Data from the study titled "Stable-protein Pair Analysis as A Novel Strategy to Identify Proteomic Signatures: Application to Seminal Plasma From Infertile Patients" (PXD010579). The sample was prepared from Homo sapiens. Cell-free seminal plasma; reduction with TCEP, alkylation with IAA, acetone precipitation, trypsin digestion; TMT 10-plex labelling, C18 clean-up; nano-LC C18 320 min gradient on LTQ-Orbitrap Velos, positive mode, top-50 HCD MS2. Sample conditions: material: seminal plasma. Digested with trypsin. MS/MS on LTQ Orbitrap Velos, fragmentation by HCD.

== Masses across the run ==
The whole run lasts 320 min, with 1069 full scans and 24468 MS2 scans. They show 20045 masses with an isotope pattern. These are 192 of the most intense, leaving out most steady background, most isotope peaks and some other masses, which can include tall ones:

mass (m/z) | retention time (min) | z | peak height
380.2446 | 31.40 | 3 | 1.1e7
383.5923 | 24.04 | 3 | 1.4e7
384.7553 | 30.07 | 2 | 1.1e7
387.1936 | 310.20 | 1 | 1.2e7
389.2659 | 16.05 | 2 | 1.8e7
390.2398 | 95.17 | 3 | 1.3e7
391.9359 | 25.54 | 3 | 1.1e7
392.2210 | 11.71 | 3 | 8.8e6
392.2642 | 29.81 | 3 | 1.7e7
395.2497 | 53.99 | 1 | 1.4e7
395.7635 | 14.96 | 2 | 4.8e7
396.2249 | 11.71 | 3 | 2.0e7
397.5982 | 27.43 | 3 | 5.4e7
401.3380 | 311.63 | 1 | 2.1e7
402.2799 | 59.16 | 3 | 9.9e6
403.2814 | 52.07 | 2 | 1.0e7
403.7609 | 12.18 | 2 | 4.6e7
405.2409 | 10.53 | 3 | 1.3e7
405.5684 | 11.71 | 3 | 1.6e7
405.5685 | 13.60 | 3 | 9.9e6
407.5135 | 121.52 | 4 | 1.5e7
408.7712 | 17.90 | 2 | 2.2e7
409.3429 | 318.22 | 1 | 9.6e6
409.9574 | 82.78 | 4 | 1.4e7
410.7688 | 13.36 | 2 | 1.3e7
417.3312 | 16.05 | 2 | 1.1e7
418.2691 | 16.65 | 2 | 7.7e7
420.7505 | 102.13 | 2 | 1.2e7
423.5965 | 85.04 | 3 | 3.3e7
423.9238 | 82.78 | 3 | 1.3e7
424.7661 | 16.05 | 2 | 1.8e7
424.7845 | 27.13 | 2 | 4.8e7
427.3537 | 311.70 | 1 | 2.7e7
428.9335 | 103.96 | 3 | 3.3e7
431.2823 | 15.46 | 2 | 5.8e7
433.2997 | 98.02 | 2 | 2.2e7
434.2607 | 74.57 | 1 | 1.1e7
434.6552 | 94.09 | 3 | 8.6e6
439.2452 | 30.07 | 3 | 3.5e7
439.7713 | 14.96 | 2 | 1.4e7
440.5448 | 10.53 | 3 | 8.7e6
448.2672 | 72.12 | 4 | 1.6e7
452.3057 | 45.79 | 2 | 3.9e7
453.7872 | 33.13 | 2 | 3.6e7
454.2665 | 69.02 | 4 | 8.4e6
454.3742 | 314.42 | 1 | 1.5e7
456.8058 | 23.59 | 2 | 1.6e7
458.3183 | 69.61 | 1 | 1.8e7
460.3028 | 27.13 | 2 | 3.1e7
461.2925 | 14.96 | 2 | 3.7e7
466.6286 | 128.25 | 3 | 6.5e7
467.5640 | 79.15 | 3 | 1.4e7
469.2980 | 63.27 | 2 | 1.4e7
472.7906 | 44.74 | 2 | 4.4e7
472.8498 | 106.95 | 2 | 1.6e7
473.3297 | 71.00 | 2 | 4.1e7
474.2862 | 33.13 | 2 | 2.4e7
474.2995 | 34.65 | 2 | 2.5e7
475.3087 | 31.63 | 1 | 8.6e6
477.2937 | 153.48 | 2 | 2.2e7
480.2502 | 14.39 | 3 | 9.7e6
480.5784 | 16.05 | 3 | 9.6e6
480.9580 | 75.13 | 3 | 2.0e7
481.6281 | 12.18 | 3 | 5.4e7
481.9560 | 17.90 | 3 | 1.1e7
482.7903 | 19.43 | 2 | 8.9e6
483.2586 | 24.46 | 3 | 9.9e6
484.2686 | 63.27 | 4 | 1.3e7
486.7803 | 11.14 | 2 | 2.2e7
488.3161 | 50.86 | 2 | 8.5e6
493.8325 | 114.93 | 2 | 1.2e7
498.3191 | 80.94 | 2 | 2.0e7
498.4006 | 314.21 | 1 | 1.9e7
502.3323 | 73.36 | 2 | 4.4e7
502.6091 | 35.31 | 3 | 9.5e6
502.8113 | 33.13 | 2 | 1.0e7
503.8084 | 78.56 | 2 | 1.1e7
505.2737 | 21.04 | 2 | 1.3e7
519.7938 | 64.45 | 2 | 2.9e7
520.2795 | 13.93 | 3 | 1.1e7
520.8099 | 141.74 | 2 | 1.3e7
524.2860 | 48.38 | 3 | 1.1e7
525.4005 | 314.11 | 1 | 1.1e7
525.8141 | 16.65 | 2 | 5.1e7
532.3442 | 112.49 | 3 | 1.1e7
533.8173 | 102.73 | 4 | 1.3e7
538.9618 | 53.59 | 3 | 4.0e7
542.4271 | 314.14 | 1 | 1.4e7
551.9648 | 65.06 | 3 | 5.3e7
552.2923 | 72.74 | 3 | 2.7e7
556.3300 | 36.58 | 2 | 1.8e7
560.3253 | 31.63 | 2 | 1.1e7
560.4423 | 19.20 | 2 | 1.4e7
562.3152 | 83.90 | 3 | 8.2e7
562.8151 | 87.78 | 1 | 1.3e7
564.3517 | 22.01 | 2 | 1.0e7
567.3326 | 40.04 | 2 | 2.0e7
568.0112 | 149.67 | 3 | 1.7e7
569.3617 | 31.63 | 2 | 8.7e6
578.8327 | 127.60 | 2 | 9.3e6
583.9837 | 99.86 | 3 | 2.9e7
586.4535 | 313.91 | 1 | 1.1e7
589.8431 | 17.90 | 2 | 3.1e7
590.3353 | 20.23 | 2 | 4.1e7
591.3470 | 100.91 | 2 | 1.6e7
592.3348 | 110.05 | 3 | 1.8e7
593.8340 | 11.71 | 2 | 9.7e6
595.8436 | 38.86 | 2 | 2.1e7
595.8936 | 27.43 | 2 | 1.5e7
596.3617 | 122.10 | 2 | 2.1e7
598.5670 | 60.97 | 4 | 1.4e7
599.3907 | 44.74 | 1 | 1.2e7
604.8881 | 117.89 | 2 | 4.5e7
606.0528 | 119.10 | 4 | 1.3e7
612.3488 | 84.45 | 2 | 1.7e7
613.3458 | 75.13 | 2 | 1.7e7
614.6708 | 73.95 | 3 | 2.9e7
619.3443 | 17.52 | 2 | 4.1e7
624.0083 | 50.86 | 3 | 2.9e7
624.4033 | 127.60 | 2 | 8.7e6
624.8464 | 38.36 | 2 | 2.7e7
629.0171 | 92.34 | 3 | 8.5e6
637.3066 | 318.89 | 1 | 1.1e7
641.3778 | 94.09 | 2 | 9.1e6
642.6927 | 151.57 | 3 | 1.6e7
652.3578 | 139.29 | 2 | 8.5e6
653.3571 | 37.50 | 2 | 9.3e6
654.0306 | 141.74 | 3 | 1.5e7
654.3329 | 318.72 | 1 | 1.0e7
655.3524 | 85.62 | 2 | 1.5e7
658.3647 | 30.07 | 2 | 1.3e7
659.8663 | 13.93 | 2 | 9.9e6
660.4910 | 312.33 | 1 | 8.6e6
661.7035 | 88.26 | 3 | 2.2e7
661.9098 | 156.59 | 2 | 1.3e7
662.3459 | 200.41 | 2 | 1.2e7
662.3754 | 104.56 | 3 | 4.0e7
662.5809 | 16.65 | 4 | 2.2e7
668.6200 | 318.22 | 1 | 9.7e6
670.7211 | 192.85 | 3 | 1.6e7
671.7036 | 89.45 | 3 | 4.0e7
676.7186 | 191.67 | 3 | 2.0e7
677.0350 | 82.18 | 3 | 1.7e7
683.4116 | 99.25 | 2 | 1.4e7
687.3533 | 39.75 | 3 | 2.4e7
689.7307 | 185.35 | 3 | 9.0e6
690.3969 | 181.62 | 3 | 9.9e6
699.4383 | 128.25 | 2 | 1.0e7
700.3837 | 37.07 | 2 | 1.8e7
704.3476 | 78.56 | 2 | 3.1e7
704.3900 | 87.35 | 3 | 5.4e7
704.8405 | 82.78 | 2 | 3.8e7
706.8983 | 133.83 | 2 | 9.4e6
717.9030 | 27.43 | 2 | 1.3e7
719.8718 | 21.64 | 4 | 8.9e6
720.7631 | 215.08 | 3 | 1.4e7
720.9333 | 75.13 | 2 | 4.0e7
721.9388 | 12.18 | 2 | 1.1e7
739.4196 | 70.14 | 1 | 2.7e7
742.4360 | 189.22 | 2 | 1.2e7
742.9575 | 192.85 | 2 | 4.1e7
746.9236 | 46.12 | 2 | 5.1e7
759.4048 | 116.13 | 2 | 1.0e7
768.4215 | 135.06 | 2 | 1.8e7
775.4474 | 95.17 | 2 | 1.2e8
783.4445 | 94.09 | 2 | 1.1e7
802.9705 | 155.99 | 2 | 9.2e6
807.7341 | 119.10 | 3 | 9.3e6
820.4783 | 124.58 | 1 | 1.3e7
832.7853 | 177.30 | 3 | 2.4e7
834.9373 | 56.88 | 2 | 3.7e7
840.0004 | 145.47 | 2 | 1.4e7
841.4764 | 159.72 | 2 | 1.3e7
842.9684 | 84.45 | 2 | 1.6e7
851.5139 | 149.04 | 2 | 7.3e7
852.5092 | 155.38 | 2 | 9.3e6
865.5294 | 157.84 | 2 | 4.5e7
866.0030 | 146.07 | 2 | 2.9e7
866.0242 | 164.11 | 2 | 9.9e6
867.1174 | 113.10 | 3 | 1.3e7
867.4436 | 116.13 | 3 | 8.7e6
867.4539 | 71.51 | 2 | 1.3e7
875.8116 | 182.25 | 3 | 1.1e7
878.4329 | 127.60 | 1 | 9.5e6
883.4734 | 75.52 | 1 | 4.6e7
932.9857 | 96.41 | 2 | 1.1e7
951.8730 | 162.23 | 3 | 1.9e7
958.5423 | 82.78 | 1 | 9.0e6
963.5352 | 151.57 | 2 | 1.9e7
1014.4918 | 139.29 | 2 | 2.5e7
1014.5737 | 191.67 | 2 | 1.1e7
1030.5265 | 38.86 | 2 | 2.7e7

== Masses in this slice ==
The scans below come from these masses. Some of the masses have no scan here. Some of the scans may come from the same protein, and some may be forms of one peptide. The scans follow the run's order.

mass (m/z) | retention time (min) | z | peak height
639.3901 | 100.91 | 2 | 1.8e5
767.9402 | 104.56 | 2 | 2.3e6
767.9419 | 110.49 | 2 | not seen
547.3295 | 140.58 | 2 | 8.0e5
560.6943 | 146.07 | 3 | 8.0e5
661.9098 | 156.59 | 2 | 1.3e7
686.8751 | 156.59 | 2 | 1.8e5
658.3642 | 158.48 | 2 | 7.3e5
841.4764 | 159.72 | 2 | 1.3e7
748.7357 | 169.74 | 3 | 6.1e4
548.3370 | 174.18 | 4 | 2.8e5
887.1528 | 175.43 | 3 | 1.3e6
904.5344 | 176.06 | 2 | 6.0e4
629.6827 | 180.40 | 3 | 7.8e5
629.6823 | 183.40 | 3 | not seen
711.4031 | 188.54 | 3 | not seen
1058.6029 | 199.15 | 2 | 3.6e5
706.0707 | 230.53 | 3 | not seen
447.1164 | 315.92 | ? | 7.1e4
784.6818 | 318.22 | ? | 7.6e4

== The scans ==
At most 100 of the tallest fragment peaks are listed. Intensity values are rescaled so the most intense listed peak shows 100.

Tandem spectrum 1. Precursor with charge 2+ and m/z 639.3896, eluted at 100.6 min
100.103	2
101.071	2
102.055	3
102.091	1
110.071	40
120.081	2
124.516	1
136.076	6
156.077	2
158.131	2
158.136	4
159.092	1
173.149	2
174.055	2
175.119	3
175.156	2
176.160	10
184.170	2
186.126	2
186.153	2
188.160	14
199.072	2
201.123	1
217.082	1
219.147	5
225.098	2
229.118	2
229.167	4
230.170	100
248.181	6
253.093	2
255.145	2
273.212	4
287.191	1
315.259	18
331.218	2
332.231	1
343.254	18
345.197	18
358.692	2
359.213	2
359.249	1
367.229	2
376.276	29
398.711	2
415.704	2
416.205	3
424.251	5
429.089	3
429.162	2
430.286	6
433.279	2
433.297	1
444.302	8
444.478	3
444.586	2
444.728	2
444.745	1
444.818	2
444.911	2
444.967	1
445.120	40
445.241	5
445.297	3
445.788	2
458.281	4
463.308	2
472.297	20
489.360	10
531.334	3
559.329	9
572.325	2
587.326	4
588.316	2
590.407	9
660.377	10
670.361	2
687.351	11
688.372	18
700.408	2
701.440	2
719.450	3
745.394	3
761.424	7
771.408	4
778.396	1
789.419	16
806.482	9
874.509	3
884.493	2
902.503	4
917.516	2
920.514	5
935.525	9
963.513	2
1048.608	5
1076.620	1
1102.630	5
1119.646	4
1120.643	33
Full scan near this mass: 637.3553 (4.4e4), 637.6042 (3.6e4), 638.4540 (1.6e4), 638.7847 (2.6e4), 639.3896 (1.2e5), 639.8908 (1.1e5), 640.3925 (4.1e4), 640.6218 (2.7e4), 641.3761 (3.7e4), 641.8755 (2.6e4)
Assignments:
102.055,immonium E
230.170,cleaved tag
315.259,a1
343.254,b1
359.249,y1-17
376.276,y1
444.302,a2
472.297,b2
489.360,y2
531.334,a3
559.329,b3
590.407,y3
660.377,a4
670.361,b4-18
688.372,b4
701.440,y4-18
719.450,y4
761.424,a5
771.408,b5-18
789.419,b5
806.482,y5
874.509,a6
884.493,b6-18
902.503,b6
917.516,y6-18
935.525,y6
Best candidate: [TMT6plex]-LESETLK[TMT6plex] - almost certain
Source protein: Prostatic acid phosphatase (ACP3, P15309)

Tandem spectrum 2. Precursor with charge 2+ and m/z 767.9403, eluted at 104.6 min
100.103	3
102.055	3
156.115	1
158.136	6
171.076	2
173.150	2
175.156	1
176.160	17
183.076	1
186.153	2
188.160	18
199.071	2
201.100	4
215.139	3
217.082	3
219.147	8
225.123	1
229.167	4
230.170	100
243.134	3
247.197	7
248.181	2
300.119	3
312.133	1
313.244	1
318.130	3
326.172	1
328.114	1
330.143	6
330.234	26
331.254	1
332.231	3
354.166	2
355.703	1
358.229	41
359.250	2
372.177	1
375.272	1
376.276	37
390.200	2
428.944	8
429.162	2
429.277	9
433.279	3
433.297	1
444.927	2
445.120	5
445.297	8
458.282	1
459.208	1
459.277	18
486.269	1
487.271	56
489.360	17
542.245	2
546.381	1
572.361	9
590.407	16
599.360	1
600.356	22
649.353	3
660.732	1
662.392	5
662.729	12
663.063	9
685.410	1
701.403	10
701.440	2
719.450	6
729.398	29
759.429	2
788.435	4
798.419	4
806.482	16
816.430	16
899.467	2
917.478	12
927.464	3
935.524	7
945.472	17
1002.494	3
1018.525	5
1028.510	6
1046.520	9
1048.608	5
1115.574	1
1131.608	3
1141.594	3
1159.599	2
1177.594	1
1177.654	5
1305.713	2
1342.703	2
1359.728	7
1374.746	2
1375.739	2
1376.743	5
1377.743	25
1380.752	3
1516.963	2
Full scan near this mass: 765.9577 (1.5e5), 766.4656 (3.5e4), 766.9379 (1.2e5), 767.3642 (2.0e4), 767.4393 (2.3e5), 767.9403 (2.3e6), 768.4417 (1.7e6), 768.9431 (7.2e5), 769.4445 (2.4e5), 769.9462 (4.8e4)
Compared with scan 1, this peptide measures about 257.10 Da heavier. The peaks in common include scan 1's y1, y2, y3, y4, y5 and y6. Moved by the same mass: scan 1's b1 to 600.356 (b3 here), b2 to 729.398 (b4 here), b3 to 816.430 (b5 here), b4 to 945.472 (b6 here), b5 to 1046.520 (b7 here).
Assignments:
102.055,immonium E
199.071,internal-ES-18
215.139,internal-TL
217.082,internal-ES
225.123,internal-EL-18
230.170,cleaved tag
243.134,internal-EL
300.119,internal-SET-18
318.130,internal-SET
330.234,a1
354.166,internal-ELE-18
358.229,b1
359.250,y1-17
372.177,internal-ELE
376.276,y1
459.208,internal-ELES
459.277,a2
487.271,b2
489.360,y2
572.361,a3
590.407,y3
600.356,b3
701.403,a4
701.440,y4-18
719.450,y4
729.398,b4
759.429,precursor-17^2
788.435,a5
798.419,b5-18
806.482,y5
816.430,b5
917.478,a6
927.464,b6-18
935.524,y6
945.472,b6
1018.525,a7
1028.510,b7-18
1046.520,b7
1048.608,y7
1131.608,a8
1141.594,b8-18
1159.599,b8
1177.654,y8
Best candidate: [TMT6plex]-QELESETLK[TMT6plex] - almost certain
Source protein: Prostatic acid phosphatase (ACP3, P15309)

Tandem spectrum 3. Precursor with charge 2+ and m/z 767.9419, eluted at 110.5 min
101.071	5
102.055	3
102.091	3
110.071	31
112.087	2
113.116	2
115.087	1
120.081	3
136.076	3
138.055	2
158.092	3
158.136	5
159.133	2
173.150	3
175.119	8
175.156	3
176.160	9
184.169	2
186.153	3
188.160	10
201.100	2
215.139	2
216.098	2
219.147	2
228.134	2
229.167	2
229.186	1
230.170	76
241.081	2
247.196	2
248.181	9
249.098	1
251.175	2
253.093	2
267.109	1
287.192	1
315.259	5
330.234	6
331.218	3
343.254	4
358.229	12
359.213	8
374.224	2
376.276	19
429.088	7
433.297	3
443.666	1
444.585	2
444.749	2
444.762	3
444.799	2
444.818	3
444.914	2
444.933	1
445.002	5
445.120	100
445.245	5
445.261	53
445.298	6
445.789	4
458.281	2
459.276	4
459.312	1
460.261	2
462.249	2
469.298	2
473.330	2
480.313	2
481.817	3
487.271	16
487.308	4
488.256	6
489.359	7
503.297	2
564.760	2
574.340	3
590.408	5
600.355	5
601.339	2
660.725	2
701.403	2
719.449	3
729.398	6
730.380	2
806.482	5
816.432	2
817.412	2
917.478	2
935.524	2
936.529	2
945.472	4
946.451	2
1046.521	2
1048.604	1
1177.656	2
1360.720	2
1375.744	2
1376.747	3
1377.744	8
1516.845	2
Same precursor as scan 2, but 6 min later. The peaks in common include scan 2's y1, y2, y3, y4, y5, y6, y7 and y8.
Assignments:
101.071,immonium Q
102.055,immonium E
230.170,cleaved tag
330.234,a1
358.229,b1
376.276,y1
459.276,a2
487.271,b2
489.359,y2
590.408,y3
600.355,b3
701.403,a4
719.449,y4
729.398,b4
806.482,y5
816.432,b5
917.478,a6
935.524,y6
936.529,y6 13C
945.472,b6
1046.521,b7
1048.604,y7
1177.656,y8
Best candidate: [TMT6plex]-QELESETLK[TMT6plex] - almost certain
Source protein: Prostatic acid phosphatase (ACP3, P15309)

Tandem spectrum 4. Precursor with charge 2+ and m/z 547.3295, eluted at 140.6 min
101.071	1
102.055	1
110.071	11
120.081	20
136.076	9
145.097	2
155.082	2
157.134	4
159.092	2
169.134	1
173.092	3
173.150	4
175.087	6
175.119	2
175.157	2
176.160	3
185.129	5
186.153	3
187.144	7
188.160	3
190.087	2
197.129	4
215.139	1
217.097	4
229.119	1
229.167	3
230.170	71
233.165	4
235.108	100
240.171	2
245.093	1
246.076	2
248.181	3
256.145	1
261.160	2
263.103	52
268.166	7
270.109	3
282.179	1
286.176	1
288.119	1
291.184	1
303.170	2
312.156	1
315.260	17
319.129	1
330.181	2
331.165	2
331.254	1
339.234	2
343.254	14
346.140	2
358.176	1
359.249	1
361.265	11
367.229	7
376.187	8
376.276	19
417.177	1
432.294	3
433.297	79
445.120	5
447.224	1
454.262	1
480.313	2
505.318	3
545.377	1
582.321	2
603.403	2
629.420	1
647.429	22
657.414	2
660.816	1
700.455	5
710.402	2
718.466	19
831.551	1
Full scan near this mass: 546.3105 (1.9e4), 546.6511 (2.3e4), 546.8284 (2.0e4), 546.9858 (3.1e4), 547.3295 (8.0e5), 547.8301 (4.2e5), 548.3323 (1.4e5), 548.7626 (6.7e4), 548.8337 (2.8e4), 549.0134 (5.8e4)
Assignments:
120.081,immonium F
145.097,internal-AT-28
155.082,internal-AT-18
157.134,internal-IA-28
173.092,internal-AT
185.129,internal-IA
187.144,internal-TL-28
197.129,internal-TL-18
215.139,internal-TL
230.170,cleaved tag
233.165,internal-FI-28
235.108,a2
245.093,b2-18
261.160,internal-FI
263.103,b2
268.166,internal-IAT-18
286.176,internal-IAT
358.176,b3-18
359.249,y1-17
376.187,b3
376.276,y1
433.297,y2
447.224,b4
629.420,y4-18
647.429,y4
700.455,y5-18
718.466,y5
831.551,y6
Best candidate: DFIATLGK[TMT6plex] - highly likely
Source protein: Prostatic acid phosphatase (ACP3, P15309)

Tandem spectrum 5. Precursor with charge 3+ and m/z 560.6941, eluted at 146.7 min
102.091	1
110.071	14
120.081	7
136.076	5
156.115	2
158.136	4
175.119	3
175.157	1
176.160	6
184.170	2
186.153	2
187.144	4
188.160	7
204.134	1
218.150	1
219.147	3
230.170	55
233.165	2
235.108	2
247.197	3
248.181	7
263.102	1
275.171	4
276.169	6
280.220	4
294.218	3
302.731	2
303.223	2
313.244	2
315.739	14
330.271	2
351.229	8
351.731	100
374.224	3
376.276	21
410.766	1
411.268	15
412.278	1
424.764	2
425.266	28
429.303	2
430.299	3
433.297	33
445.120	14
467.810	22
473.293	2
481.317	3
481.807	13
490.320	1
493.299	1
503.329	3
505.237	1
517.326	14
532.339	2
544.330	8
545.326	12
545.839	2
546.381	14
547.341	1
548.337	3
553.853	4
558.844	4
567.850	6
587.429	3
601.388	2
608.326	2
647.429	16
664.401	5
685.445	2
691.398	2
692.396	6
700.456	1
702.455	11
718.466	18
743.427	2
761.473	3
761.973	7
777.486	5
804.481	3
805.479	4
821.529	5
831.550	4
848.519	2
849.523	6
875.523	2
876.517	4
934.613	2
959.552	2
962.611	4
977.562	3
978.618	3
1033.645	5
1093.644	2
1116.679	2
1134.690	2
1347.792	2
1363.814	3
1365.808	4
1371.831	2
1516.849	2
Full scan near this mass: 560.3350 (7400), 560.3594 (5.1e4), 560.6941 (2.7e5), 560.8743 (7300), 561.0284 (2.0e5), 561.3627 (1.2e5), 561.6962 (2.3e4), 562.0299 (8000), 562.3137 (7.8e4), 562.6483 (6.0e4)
Compared with scan 4, the neutral mass is about 586.42 Da heavier. Recurring here: scan 4's y1, y2, y4, y5 and y6. Shifted by that mass: that scan's b2 to 849.523 (b3 here), b3 to 962.611 (b4 here), b4 to 1033.645 (b5 here).
Assignments:
120.081,immonium F
230.170,cleaved tag
235.108,internal-DF-28
263.102,internal-DF
294.218,b1^2
351.731,b2^2
376.276,y1
425.266,b3^2
433.297,y2
473.293,b4-17^2
481.807,b4^2
517.326,b5^2
546.381,y3
558.844,b6-18^2
567.850,b6^2
587.429,b1
647.429,y4
700.456,y5-18
702.455,b2
718.466,y5
821.529,a3
831.550,y6
849.523,b3
934.613,a4
962.611,b4
978.618,y7
1033.645,b5
1093.644,y8
1116.679,b6-18
1134.690,b6
Best candidate: [TMT6plex]-K[TMT6plex]DFIATLGK[TMT6plex] - almost certain
Source protein: Prostatic acid phosphatase (ACP3, P15309)

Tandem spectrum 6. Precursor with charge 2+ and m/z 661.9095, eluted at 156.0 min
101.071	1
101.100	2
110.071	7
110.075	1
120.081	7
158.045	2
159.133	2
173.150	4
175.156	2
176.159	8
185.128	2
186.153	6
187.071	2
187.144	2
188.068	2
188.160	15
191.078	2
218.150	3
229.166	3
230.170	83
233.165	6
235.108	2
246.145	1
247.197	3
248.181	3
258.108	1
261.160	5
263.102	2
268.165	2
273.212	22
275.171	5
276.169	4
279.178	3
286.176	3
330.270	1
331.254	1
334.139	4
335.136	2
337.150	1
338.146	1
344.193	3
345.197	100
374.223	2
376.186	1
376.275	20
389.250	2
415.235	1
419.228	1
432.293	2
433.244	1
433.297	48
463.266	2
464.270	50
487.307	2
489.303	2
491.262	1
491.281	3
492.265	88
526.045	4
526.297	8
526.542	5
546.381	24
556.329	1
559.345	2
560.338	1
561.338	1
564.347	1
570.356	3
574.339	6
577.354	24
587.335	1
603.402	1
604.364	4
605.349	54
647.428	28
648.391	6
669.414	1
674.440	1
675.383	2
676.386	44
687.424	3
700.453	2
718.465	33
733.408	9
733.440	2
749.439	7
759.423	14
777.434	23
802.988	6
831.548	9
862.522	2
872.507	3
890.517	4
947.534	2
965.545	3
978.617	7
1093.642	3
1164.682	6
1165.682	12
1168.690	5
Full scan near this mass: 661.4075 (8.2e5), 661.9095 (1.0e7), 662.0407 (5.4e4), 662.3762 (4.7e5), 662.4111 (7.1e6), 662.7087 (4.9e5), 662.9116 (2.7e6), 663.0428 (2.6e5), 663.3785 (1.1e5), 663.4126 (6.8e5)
Relative to scan 4, this peptide measures about 229.16 Da heavier. Recurring here: scan 4's y1, y2, y4, y5 and y6. Shifted by that mass: that scan's b2 to 492.265, b3 to 605.349, b4 to 676.386.
Assignments:
120.081,immonium F
185.128,internal-IA
230.170,cleaved tag
233.165,internal-FI-28
261.160,internal-FI
268.165,internal-IAT-18
286.176,internal-IAT
345.197,b1
376.275,y1
433.244,internal-FIAT
433.297,y2
464.270,a2
492.265,b2
546.381,y3
577.354,a3
587.335,b3-18
605.349,b3
647.428,y4
648.391,a4
676.386,b4
700.453,y5-18
718.465,y5
749.439,a5
759.423,b5-18
777.434,b5
831.548,y6
862.522,a6
872.507,b6-18
890.517,b6
947.534,b7
978.617,y7
Best candidate: [TMT6plex]-DFIATLGK[TMT6plex] - almost certain
Source protein: Prostatic acid phosphatase (ACP3, P15309)

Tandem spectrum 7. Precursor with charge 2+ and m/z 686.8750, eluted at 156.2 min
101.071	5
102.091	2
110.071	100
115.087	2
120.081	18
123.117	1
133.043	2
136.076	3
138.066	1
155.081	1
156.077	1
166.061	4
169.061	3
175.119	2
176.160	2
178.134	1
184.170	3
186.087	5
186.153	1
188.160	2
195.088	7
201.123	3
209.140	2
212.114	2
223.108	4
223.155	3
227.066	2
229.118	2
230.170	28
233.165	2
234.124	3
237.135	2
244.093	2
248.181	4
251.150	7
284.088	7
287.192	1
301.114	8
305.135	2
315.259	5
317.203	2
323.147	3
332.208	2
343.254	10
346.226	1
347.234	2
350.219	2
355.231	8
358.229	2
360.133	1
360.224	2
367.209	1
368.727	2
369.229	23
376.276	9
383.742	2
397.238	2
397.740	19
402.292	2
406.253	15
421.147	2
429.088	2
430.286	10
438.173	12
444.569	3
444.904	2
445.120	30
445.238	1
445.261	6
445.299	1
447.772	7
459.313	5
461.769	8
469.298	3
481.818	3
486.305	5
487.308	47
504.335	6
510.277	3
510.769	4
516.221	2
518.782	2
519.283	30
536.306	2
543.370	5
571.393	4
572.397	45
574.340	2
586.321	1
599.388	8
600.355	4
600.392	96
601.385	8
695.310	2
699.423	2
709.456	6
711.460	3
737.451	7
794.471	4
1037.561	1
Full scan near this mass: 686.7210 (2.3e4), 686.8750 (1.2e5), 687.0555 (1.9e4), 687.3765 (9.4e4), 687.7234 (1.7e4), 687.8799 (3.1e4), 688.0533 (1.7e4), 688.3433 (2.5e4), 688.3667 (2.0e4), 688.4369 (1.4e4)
Assignments:
101.071,immonium Q
110.071,immonium H
120.081,immonium F
186.087,internal-GQ
195.088,internal-HG
201.123,internal-DL-28
223.108,y2
223.155,internal-LH-28
229.118,internal-DL
230.170,cleaved tag
244.093,internal-QD
251.150,internal-LH
301.114,internal-GQD
315.259,a1
323.147,internal-HGQ
343.254,b1
360.224,b5-18^2
369.229,b5^2
397.740,b6^2
402.292,a2
430.286,b2
438.173,internal-HGQD
459.313,a3
461.769,b7^2
469.298,b3-18
487.308,b3
510.277,b8-18^2
510.769,b8-17^2
519.283,b8^2
572.397,a4
600.392,b4
709.456,a5
737.451,b5
794.471,b6
1037.561,b8
Best candidate: [TMT6plex]-LSGLHGQDLFG - almost certain
Source protein: Prostatic acid phosphatase (ACP3, P15309)

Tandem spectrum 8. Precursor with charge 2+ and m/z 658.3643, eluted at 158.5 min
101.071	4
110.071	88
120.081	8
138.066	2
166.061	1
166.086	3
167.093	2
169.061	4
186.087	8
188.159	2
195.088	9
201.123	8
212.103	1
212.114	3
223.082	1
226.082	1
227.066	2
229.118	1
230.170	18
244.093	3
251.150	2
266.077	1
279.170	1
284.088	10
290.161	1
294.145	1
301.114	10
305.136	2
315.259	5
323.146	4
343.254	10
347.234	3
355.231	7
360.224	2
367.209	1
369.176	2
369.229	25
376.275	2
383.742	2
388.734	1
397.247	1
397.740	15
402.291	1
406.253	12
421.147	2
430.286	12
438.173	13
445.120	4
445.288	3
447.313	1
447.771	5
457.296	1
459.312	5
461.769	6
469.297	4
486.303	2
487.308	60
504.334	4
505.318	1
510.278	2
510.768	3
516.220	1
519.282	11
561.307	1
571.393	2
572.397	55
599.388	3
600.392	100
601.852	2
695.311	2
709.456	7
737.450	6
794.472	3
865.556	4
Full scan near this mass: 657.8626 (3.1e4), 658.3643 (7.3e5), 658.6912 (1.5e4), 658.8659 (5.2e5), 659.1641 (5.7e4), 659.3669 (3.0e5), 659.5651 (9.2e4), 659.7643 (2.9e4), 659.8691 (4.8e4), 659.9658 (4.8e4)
Compared with scan 7, this peptide measures about 57.02 Da lighter. Recurring here: that scan's b3, b4, b5, b5^2, b6, b6^2, b7^2 and b8^2. Shifted by that mass: scan 7's y2 to 166.086 (y1 here).
Assignments:
101.071,immonium Q
110.071,immonium H
120.081,immonium F
166.086,y1
167.093,internal-HG-28
186.087,internal-GQ
195.088,internal-HG
201.123,internal-DL-28
229.118,internal-DL
230.170,cleaved tag
244.093,internal-QD
251.150,internal-LH
279.170,y2
301.114,internal-GQD
315.259,a1
323.146,internal-HGQ
343.254,b1
360.224,b5-18^2
369.229,b5^2
388.734,b6-18^2
397.740,b6^2
402.291,a2
430.286,b2
438.173,internal-HGQD
459.312,a3
461.769,b7^2
469.297,b3-18
487.308,b3
510.278,b8-18^2
510.768,b8-17^2
519.282,b8^2
572.397,a4
600.392,b4
709.456,a5
737.450,b5
794.472,b6
Best candidate: [TMT6plex]-LSGLHGQDLF - almost certain
Source protein: Prostatic acid phosphatase (ACP3, P15309)

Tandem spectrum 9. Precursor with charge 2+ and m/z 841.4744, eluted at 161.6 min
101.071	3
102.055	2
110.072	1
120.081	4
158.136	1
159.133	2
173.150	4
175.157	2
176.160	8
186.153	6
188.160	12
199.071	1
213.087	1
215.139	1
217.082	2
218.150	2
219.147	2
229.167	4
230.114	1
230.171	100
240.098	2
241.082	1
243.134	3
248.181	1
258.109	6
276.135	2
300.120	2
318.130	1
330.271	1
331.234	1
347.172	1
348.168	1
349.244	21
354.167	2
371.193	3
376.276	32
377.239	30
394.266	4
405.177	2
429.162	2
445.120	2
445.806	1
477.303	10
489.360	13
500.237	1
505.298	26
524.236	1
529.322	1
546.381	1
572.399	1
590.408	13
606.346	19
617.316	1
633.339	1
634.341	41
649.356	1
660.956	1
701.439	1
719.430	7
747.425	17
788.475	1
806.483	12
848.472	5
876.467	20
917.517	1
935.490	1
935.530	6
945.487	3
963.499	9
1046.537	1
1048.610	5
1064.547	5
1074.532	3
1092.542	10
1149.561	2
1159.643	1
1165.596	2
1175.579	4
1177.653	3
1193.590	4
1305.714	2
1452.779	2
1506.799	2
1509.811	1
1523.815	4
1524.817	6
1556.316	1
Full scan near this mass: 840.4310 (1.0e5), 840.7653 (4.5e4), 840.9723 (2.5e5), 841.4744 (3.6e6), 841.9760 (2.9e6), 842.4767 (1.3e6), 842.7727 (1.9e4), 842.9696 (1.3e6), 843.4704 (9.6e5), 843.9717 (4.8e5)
Compared with scan 3, this peptide measures about 147.06 Da heavier. The peaks in common include that scan's y1, y2, y3, y5, y6, y7 and y8. Shifted by that mass: scan 3's b1 to 505.298 (b2 here), b2 to 634.341 (b3 here), b3 to 747.425 (b4 here), b4 to 876.467 (b5 here), b5 to 963.499 (b6 here).
Assignments:
101.071,immonium Q
102.055,immonium E
120.081,immonium F
199.071,internal-ES-18
215.139,internal-TL
217.082,internal-ES
230.114,internal-QE-28
230.171,cleaved tag
240.098,internal-QE-18
243.134,internal-EL
258.109,internal-QE
300.120,internal-SET-18
318.130,internal-SET
349.244,a1
371.193,internal-QEL
376.276,y1
377.239,b1
477.303,a2
489.360,y2
500.237,internal-QELE
505.298,b2
572.399,y3-18
590.408,y3
606.346,a3
617.316,b3-17
634.341,b3
701.439,y4-18
719.430,a4
747.425,b4
788.475,y5-18
806.483,y5
848.472,a5
876.467,b5
917.517,y6-18
935.530,y6
945.487,b6-18
963.499,b6
1048.610,y7
1064.547,a7
1074.532,b7-18
1092.542,b7
1159.643,y8-18
1165.596,a8
1175.579,b8-18
1177.653,y8
1193.590,b8
1305.714,y9
Best candidate: [TMT6plex]-FQELESETLK[TMT6plex] - almost certain
Source protein: Prostatic acid phosphatase (ACP3, P15309)

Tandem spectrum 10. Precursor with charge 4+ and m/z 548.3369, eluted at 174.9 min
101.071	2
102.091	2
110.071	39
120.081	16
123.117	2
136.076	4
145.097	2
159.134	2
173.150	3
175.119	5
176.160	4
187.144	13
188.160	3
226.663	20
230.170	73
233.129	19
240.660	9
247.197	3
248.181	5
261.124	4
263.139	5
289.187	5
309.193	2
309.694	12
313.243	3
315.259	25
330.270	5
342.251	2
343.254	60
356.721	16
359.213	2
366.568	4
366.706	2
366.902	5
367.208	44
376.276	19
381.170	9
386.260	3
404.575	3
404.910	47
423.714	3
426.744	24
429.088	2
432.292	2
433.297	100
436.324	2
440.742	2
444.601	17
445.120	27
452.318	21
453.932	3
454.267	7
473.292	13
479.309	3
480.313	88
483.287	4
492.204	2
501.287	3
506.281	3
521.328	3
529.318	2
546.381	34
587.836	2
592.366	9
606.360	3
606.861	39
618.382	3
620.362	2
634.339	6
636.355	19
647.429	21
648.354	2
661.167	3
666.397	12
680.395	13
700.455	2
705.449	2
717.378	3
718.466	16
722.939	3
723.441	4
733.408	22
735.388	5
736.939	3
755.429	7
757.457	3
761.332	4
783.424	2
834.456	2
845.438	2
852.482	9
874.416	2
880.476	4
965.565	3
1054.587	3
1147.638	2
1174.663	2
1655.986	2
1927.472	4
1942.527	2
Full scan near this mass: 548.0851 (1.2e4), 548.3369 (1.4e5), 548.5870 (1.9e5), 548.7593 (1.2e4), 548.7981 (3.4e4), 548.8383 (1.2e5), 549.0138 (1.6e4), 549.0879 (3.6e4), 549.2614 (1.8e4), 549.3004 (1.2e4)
Relative to scan 5, the neutral mass is about 510.26 Da heavier. Recurring here: scan 5's y1, y2, y3, y4 and y5. Shifted by that mass, divided by the ion's charge: that scan's b2^2 to 606.861 (b6^2 here), b3^2 to 680.395 (b7^2 here), b4^2 to 736.939 (b8^2 here).
Assignments:
110.071,immonium H
120.081,immonium F
136.076,immonium Y
230.170,cleaved tag
233.129,internal-PY-28
240.660,b2^2
261.124,internal-PY
289.187,b3^2
315.259,a1
343.254,b1
366.568,b5^3
366.902,b5^3 13C
376.276,y1
404.910,b6^3
433.297,y2
452.318,a2
453.932,b7^3
473.292,internal-K[TMT6plex]D
480.313,b2
521.328,internal-YK[TMT6plex]
546.381,y3
606.861,b6^2
618.382,internal-PYK[TMT6plex]
620.362,internal-K[TMT6plex]DF
636.355,internal-YK[TMT6plex]D
647.429,y4
680.395,b7^2
700.455,y5-18
718.466,y5
733.408,internal-PYK[TMT6plex]D
736.939,b8^2
783.424,internal-YK[TMT6plex]DF
880.476,internal-PYK[TMT6plex]DF
Best candidate: [TMT6plex]-LHPYK[TMT6plex]DFIATLGK[TMT6plex] - almost certain
Source protein: Prostatic acid phosphatase (ACP3, P15309)

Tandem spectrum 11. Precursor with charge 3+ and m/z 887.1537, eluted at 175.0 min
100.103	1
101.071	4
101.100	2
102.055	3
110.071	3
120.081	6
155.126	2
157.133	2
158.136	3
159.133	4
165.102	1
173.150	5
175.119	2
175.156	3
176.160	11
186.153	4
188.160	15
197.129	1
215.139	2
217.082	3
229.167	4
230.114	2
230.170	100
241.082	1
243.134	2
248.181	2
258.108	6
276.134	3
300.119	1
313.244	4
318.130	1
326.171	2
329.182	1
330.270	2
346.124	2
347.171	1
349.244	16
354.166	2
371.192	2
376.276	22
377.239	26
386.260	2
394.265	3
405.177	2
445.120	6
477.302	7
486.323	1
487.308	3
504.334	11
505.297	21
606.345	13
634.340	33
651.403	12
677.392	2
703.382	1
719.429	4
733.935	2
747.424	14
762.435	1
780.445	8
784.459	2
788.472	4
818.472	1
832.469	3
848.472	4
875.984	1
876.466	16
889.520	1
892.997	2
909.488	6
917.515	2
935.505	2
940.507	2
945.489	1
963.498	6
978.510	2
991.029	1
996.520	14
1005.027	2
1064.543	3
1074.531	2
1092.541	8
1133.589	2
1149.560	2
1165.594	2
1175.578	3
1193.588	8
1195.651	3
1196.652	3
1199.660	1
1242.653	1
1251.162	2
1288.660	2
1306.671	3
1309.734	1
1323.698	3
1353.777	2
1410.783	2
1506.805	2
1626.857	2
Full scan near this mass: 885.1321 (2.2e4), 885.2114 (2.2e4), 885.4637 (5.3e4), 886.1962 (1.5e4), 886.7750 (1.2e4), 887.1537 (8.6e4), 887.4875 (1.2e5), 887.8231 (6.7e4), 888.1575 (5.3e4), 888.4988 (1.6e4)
Compared with scan 9, the neutral mass is about 977.51 Da heavier. The peaks in common include scan 9's b2, b3, b4, b5, b6, b7, b8 and y1.
Assignments:
101.071,immonium Q
102.055,immonium E
120.081,immonium F
197.129,internal-TL-18
215.139,internal-TL
217.082,internal-ES
230.114,internal-QE-28
230.170,cleaved tag
243.134,internal-EL
258.108,internal-QE
276.134,internal-FQ
300.119,internal-SET-18
318.130,internal-SET
346.124,internal-ESE
349.244,a1
371.192,internal-QEL
376.276,y1
377.239,b1
405.177,internal-EFQ
477.302,a2
486.323,y2-18
487.308,y2-17
504.334,y2
505.297,b2
606.345,a3
634.340,b3
651.403,y3
677.392,y7^2
703.382,internal-K[TMT6plex]SEE
719.429,a4
733.935,y8^2
747.424,b4
762.435,y4-18
780.445,y4
784.459,y9^2
832.469,b10^2
848.472,a5
875.984,b11^2
876.466,b5
909.488,y5
935.505,a6
940.507,b12^2
945.489,b6-18
963.498,b6
978.510,y6-18
996.520,y6
1005.027,b13^2
1064.543,a7
1074.531,b7-18
1092.541,b7
1133.589,b15-18^2
1165.594,a8
1175.578,b8-18
1193.588,b8
1288.660,b9-18
1306.671,b9
1353.777,y7
Best candidate: [TMT6plex]-FQELESETLK[TMT6plex]SEEFQK[TMT6plex] - almost certain
Source protein: Prostatic acid phosphatase (ACP3, P15309)

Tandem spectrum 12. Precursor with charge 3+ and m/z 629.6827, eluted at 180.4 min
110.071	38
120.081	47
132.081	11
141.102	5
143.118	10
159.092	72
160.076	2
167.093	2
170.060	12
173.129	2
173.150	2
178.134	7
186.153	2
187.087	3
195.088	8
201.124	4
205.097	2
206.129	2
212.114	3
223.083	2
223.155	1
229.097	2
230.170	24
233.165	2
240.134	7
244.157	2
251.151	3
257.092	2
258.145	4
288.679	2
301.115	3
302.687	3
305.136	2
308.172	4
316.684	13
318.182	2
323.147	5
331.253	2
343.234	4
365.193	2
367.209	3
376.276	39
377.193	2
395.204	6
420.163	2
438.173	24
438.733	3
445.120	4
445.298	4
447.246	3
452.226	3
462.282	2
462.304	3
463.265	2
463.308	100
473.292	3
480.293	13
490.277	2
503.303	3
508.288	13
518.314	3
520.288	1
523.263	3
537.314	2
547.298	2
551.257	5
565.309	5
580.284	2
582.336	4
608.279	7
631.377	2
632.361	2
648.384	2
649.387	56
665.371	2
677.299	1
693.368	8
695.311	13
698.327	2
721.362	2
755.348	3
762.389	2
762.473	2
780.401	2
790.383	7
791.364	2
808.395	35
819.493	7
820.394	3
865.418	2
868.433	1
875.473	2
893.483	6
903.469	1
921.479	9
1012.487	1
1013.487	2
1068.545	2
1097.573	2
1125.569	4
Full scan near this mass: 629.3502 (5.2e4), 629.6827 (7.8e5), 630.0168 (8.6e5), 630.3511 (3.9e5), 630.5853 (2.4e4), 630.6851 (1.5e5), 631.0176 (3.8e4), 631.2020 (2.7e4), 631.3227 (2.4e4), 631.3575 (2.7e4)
Assignments:
110.071,immonium H
120.081,immonium F
159.092,immonium W
167.093,internal-HG-28
173.129,a2
195.088,internal-HG
201.124,b2
205.097,internal-FG
223.155,y2-18^2
230.170,cleaved tag
240.134,b3-18
251.151,internal-LH
258.145,b3
301.115,internal-GQD
308.172,internal-GLH
316.684,y3-17^2
318.182,internal-LFG
323.147,internal-HGQ
365.193,internal-GLHG
376.276,y1
395.204,internal-SGLH
438.173,internal-HGQD
445.298,y2-18
463.308,y2
480.293,a5
490.277,b5-18
508.288,b5
537.314,a6
547.298,b6-18
565.309,b6
631.377,y3-18
632.361,y3-17
649.387,y3
665.371,a7
693.368,b7
762.473,y4
780.401,a8
790.383,b8-18
791.364,b8-17
808.395,b8
819.493,y5
893.483,a9
903.469,b9-18
921.479,b9
1068.545,b10
1097.573,a11
1125.569,b11
Best candidate: LSGLHGQDLFGIWSK[TMT6plex] - highly likely
Source protein: Prostatic acid phosphatase (ACP3, P15309)

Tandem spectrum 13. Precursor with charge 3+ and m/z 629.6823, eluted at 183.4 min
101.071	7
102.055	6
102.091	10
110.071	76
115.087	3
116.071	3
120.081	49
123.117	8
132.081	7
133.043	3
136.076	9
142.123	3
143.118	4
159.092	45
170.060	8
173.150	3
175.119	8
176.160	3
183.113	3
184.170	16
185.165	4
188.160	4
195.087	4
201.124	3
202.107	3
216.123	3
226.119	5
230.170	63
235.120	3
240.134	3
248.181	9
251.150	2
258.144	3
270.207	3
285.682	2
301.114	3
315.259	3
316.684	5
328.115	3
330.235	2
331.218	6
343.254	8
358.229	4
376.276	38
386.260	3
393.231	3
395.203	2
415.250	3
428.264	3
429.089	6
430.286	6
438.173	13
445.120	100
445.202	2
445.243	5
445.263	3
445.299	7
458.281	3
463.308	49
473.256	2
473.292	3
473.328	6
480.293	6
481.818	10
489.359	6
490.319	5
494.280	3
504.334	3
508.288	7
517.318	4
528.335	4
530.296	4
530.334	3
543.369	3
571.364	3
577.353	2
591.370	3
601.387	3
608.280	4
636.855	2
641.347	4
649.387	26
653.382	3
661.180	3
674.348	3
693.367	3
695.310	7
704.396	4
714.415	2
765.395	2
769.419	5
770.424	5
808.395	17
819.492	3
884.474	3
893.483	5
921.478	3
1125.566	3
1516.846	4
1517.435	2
Same precursor as scan 12, but 3 min later. Recurring here: scan 12's b7, b8, b9, b11, y1, y2, y3 and y5.
Assignments:
101.071,immonium Q
110.071,immonium H
120.081,immonium F
159.092,immonium W
183.113,b2-18
201.124,b2
230.170,cleaved tag
240.134,b3-18
258.144,b3
301.114,internal-GQD
316.684,y3-17^2
376.276,y1
395.203,internal-SGLH
438.173,internal-HGQD
445.299,y2-18
463.308,y2
480.293,a5
508.288,b5
649.387,y3
693.367,b7
808.395,b8
819.492,y5
893.483,a9
921.478,b9
1125.566,b11
Best candidate: LSGLHGQDLFGIWSK[TMT6plex] - almost certain
Source protein: Prostatic acid phosphatase (ACP3, P15309)

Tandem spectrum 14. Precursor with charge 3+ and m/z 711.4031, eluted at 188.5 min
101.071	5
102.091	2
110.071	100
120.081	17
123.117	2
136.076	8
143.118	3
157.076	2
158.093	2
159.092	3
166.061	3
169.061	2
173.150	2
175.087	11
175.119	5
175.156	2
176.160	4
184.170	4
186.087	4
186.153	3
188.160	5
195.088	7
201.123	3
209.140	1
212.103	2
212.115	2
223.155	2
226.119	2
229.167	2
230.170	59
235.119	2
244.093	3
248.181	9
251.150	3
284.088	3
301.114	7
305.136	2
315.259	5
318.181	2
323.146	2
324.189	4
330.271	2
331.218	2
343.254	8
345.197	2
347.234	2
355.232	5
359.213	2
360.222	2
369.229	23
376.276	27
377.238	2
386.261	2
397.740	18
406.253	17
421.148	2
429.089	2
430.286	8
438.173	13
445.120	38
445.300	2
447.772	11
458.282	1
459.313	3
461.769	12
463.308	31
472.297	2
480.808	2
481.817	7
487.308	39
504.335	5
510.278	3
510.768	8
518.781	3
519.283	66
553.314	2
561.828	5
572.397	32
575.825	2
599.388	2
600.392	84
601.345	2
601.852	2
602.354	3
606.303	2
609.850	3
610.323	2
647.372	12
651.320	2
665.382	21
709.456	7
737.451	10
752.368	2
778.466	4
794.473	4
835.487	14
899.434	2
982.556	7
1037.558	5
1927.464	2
Against scan 7, this peptide measures about 759.45 Da heavier. The peaks in common include that scan's b4, b5, b5^2, b6, b6^2, b7^2, b8 and b8^2. Shifted by that mass: scan 7's y2 to 982.556 (y6 here).
Assignments:
101.071,immonium Q
110.071,immonium H
120.081,immonium F
158.093,internal-GQ-28
159.092,immonium W
186.087,internal-GQ
195.088,internal-HG
223.155,y2-18^2
230.170,cleaved tag
244.093,internal-QD
251.150,internal-LH
301.114,internal-GQD
315.259,a1
318.181,internal-LFG
323.146,internal-HGQ
324.189,y3-18^2
343.254,b1
360.222,b5-18^2
369.229,b5^2
376.276,y1
397.740,b6^2
430.286,b2
438.173,internal-HGQD
445.300,y2-18
459.313,a3
461.769,b7^2
463.308,y2
487.308,b3
510.278,b8-18^2
510.768,b8-17^2
519.283,b8^2
572.397,a4
575.825,b9^2
600.392,b4
647.372,y3-18
665.382,y3
709.456,a5
737.451,b5
778.466,y4
794.473,b6
835.487,y5
982.556,y6
1037.558,b8
Best candidate: [TMT6plex]-LSGLHGQDLFGIW[Oxidation]SK[TMT6plex] - highly likely
Source protein: Prostatic acid phosphatase (ACP3, P15309)

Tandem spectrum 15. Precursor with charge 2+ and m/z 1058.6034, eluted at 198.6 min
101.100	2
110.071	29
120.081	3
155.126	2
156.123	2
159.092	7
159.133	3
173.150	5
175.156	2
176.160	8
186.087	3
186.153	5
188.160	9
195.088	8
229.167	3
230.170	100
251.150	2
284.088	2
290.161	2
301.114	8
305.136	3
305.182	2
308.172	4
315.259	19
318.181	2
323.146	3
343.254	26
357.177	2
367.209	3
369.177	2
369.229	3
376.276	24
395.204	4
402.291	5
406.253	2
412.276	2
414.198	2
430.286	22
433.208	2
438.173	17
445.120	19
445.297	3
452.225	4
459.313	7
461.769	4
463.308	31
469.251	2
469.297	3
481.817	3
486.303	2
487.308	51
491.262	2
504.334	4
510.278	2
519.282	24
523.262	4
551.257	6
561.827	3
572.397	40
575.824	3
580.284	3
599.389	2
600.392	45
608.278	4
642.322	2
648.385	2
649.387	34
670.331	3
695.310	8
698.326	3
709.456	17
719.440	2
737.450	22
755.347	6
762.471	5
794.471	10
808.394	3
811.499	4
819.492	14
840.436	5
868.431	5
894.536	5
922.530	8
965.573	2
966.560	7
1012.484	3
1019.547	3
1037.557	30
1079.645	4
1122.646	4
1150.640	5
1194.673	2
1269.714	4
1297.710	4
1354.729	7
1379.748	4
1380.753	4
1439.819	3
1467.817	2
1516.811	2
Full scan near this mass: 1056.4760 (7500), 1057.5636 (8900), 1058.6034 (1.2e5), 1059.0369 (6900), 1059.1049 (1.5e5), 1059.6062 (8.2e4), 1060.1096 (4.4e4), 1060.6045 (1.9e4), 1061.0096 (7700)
Against scan 12, the neutral mass is about 229.17 Da heavier. Recurring here: that scan's y1, y2, y3, y4 and y5. Moved by the same mass: scan 12's b2 to 430.286, b3 to 487.308, b5 to 737.450, b6 to 794.471, b7 to 922.530.
Assignments:
110.071,immonium H
120.081,immonium F
159.092,immonium W
186.087,internal-GQ
195.088,internal-HG
230.170,cleaved tag
251.150,internal-LH
301.114,internal-GQD
308.172,internal-GLH
315.259,a1
318.181,internal-LFG
323.146,internal-HGQ
343.254,b1
357.177,internal-QDL
376.276,y1
395.204,internal-SGLH
402.291,a2
412.276,b2-18
414.198,internal-GQDL
430.286,b2
433.208,internal-DLFG
438.173,internal-HGQD
445.297,y2-18
459.313,a3
461.769,b7^2
463.308,y2
469.297,b3-18
487.308,b3
510.278,b8-18^2
519.282,b8^2
572.397,a4
575.824,b9^2
600.392,b4
649.387,y3
709.456,a5
719.440,b5-18
737.450,b5
762.471,y4
794.471,b6
819.492,y5
894.536,a7
922.530,b7
966.560,y6
1019.547,b8-18
1037.557,b8
1079.645,y7
1122.646,a9
1150.640,b9
1194.673,y8
1269.714,a10
1297.710,b10
1354.729,b11
1379.748,y10
1380.753,y10 13C
1439.819,a12
1467.817,b12
1516.811,y11
Best candidate: [TMT6plex]-LSGLHGQDLFGIWSK[TMT6plex] - almost certain
Source protein: Prostatic acid phosphatase (ACP3, P15309)

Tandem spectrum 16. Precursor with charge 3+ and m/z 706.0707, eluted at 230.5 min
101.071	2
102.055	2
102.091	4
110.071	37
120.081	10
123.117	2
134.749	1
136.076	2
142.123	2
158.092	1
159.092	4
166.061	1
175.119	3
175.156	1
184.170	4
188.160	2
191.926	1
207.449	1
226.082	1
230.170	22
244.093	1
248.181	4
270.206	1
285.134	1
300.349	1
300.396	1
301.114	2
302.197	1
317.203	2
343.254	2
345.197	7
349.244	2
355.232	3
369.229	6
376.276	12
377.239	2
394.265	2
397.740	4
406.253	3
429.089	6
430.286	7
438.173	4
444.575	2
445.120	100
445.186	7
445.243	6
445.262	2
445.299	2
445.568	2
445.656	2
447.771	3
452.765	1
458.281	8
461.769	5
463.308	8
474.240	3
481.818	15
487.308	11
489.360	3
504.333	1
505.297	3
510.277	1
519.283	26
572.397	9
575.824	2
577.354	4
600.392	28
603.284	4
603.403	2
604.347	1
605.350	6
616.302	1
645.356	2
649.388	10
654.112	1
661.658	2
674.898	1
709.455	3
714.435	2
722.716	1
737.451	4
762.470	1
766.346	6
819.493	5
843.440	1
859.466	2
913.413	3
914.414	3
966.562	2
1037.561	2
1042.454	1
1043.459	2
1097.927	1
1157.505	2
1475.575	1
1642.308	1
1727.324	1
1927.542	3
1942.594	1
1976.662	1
The same neutral mass as scan 15, at another charge, but 32 min later. Shared peaks include scan 15's b8^2, b9^2, y1, y2, y3, y4, y5 and y6.
Assignments:
101.071,immonium Q
110.071,immonium H
120.081,immonium F
159.092,immonium W
230.170,cleaved tag
301.114,internal-GQD
343.254,b1
369.229,b5^2
376.276,y1
397.740,b6^2
430.286,b2
438.173,internal-HGQD
445.299,y2-18
452.765,b7-18^2
461.769,b7^2
463.308,y2
487.308,b3
510.277,b8-18^2
519.283,b8^2
572.397,a4
575.824,b9^2
600.392,b4
649.388,y3
709.455,a5
737.451,b5
762.470,y4
819.493,y5
966.562,y6
1037.561,b8
Best candidate: [TMT6plex]-LSGLHGQDLFGIWSK[TMT6plex] - almost certain
Source protein: Prostatic acid phosphatase (ACP3, P15309)

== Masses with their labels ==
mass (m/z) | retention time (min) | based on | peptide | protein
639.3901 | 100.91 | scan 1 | [TMT6plex]-LESETLK[TMT6plex] | ACP3
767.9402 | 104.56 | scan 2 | [TMT6plex]-QELESETLK[TMT6plex] | ACP3
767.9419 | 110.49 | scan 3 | [TMT6plex]-QELESETLK[TMT6plex] | ACP3
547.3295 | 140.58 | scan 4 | DFIATLGK[TMT6plex] | ACP3
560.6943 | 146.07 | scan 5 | [TMT6plex]-K[TMT6plex]DFIATLGK[TMT6plex] | ACP3
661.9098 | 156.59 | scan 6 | [TMT6plex]-DFIATLGK[TMT6plex] | ACP3
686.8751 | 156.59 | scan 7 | [TMT6plex]-LSGLHGQDLFG | ACP3
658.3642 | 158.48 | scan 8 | [TMT6plex]-LSGLHGQDLF | ACP3
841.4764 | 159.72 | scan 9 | [TMT6plex]-FQELESETLK[TMT6plex] | ACP3
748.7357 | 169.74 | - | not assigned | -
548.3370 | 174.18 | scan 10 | [TMT6plex]-LHPYK[TMT6plex]DFIATLGK[TMT6plex] | ACP3
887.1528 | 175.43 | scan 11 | [TMT6plex]-FQELESETLK[TMT6plex]SEEFQK[TMT6plex] | ACP3
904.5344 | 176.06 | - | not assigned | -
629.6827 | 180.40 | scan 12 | LSGLHGQDLFGIWSK[TMT6plex] | ACP3
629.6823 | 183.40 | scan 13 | LSGLHGQDLFGIWSK[TMT6plex] | ACP3
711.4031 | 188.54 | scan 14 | [TMT6plex]-LSGLHGQDLFGIW[Oxidation]SK[TMT6plex] | ACP3
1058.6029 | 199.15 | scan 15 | [TMT6plex]-LSGLHGQDLFGIWSK[TMT6plex] | ACP3
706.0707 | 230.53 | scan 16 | [TMT6plex]-LSGLHGQDLFGIWSK[TMT6plex] | ACP3
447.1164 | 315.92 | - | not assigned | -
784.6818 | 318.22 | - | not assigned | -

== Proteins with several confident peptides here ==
- Scans 1, 2, 3, 4, 5, 6, 7, 8, 9, 10, 11, 12, 13, 14, 15 and 16: 10 peptides of Prostatic acid phosphatase (ACP3, P15309). These scans cover residues 164-179 and 181-208 of its 386 residues.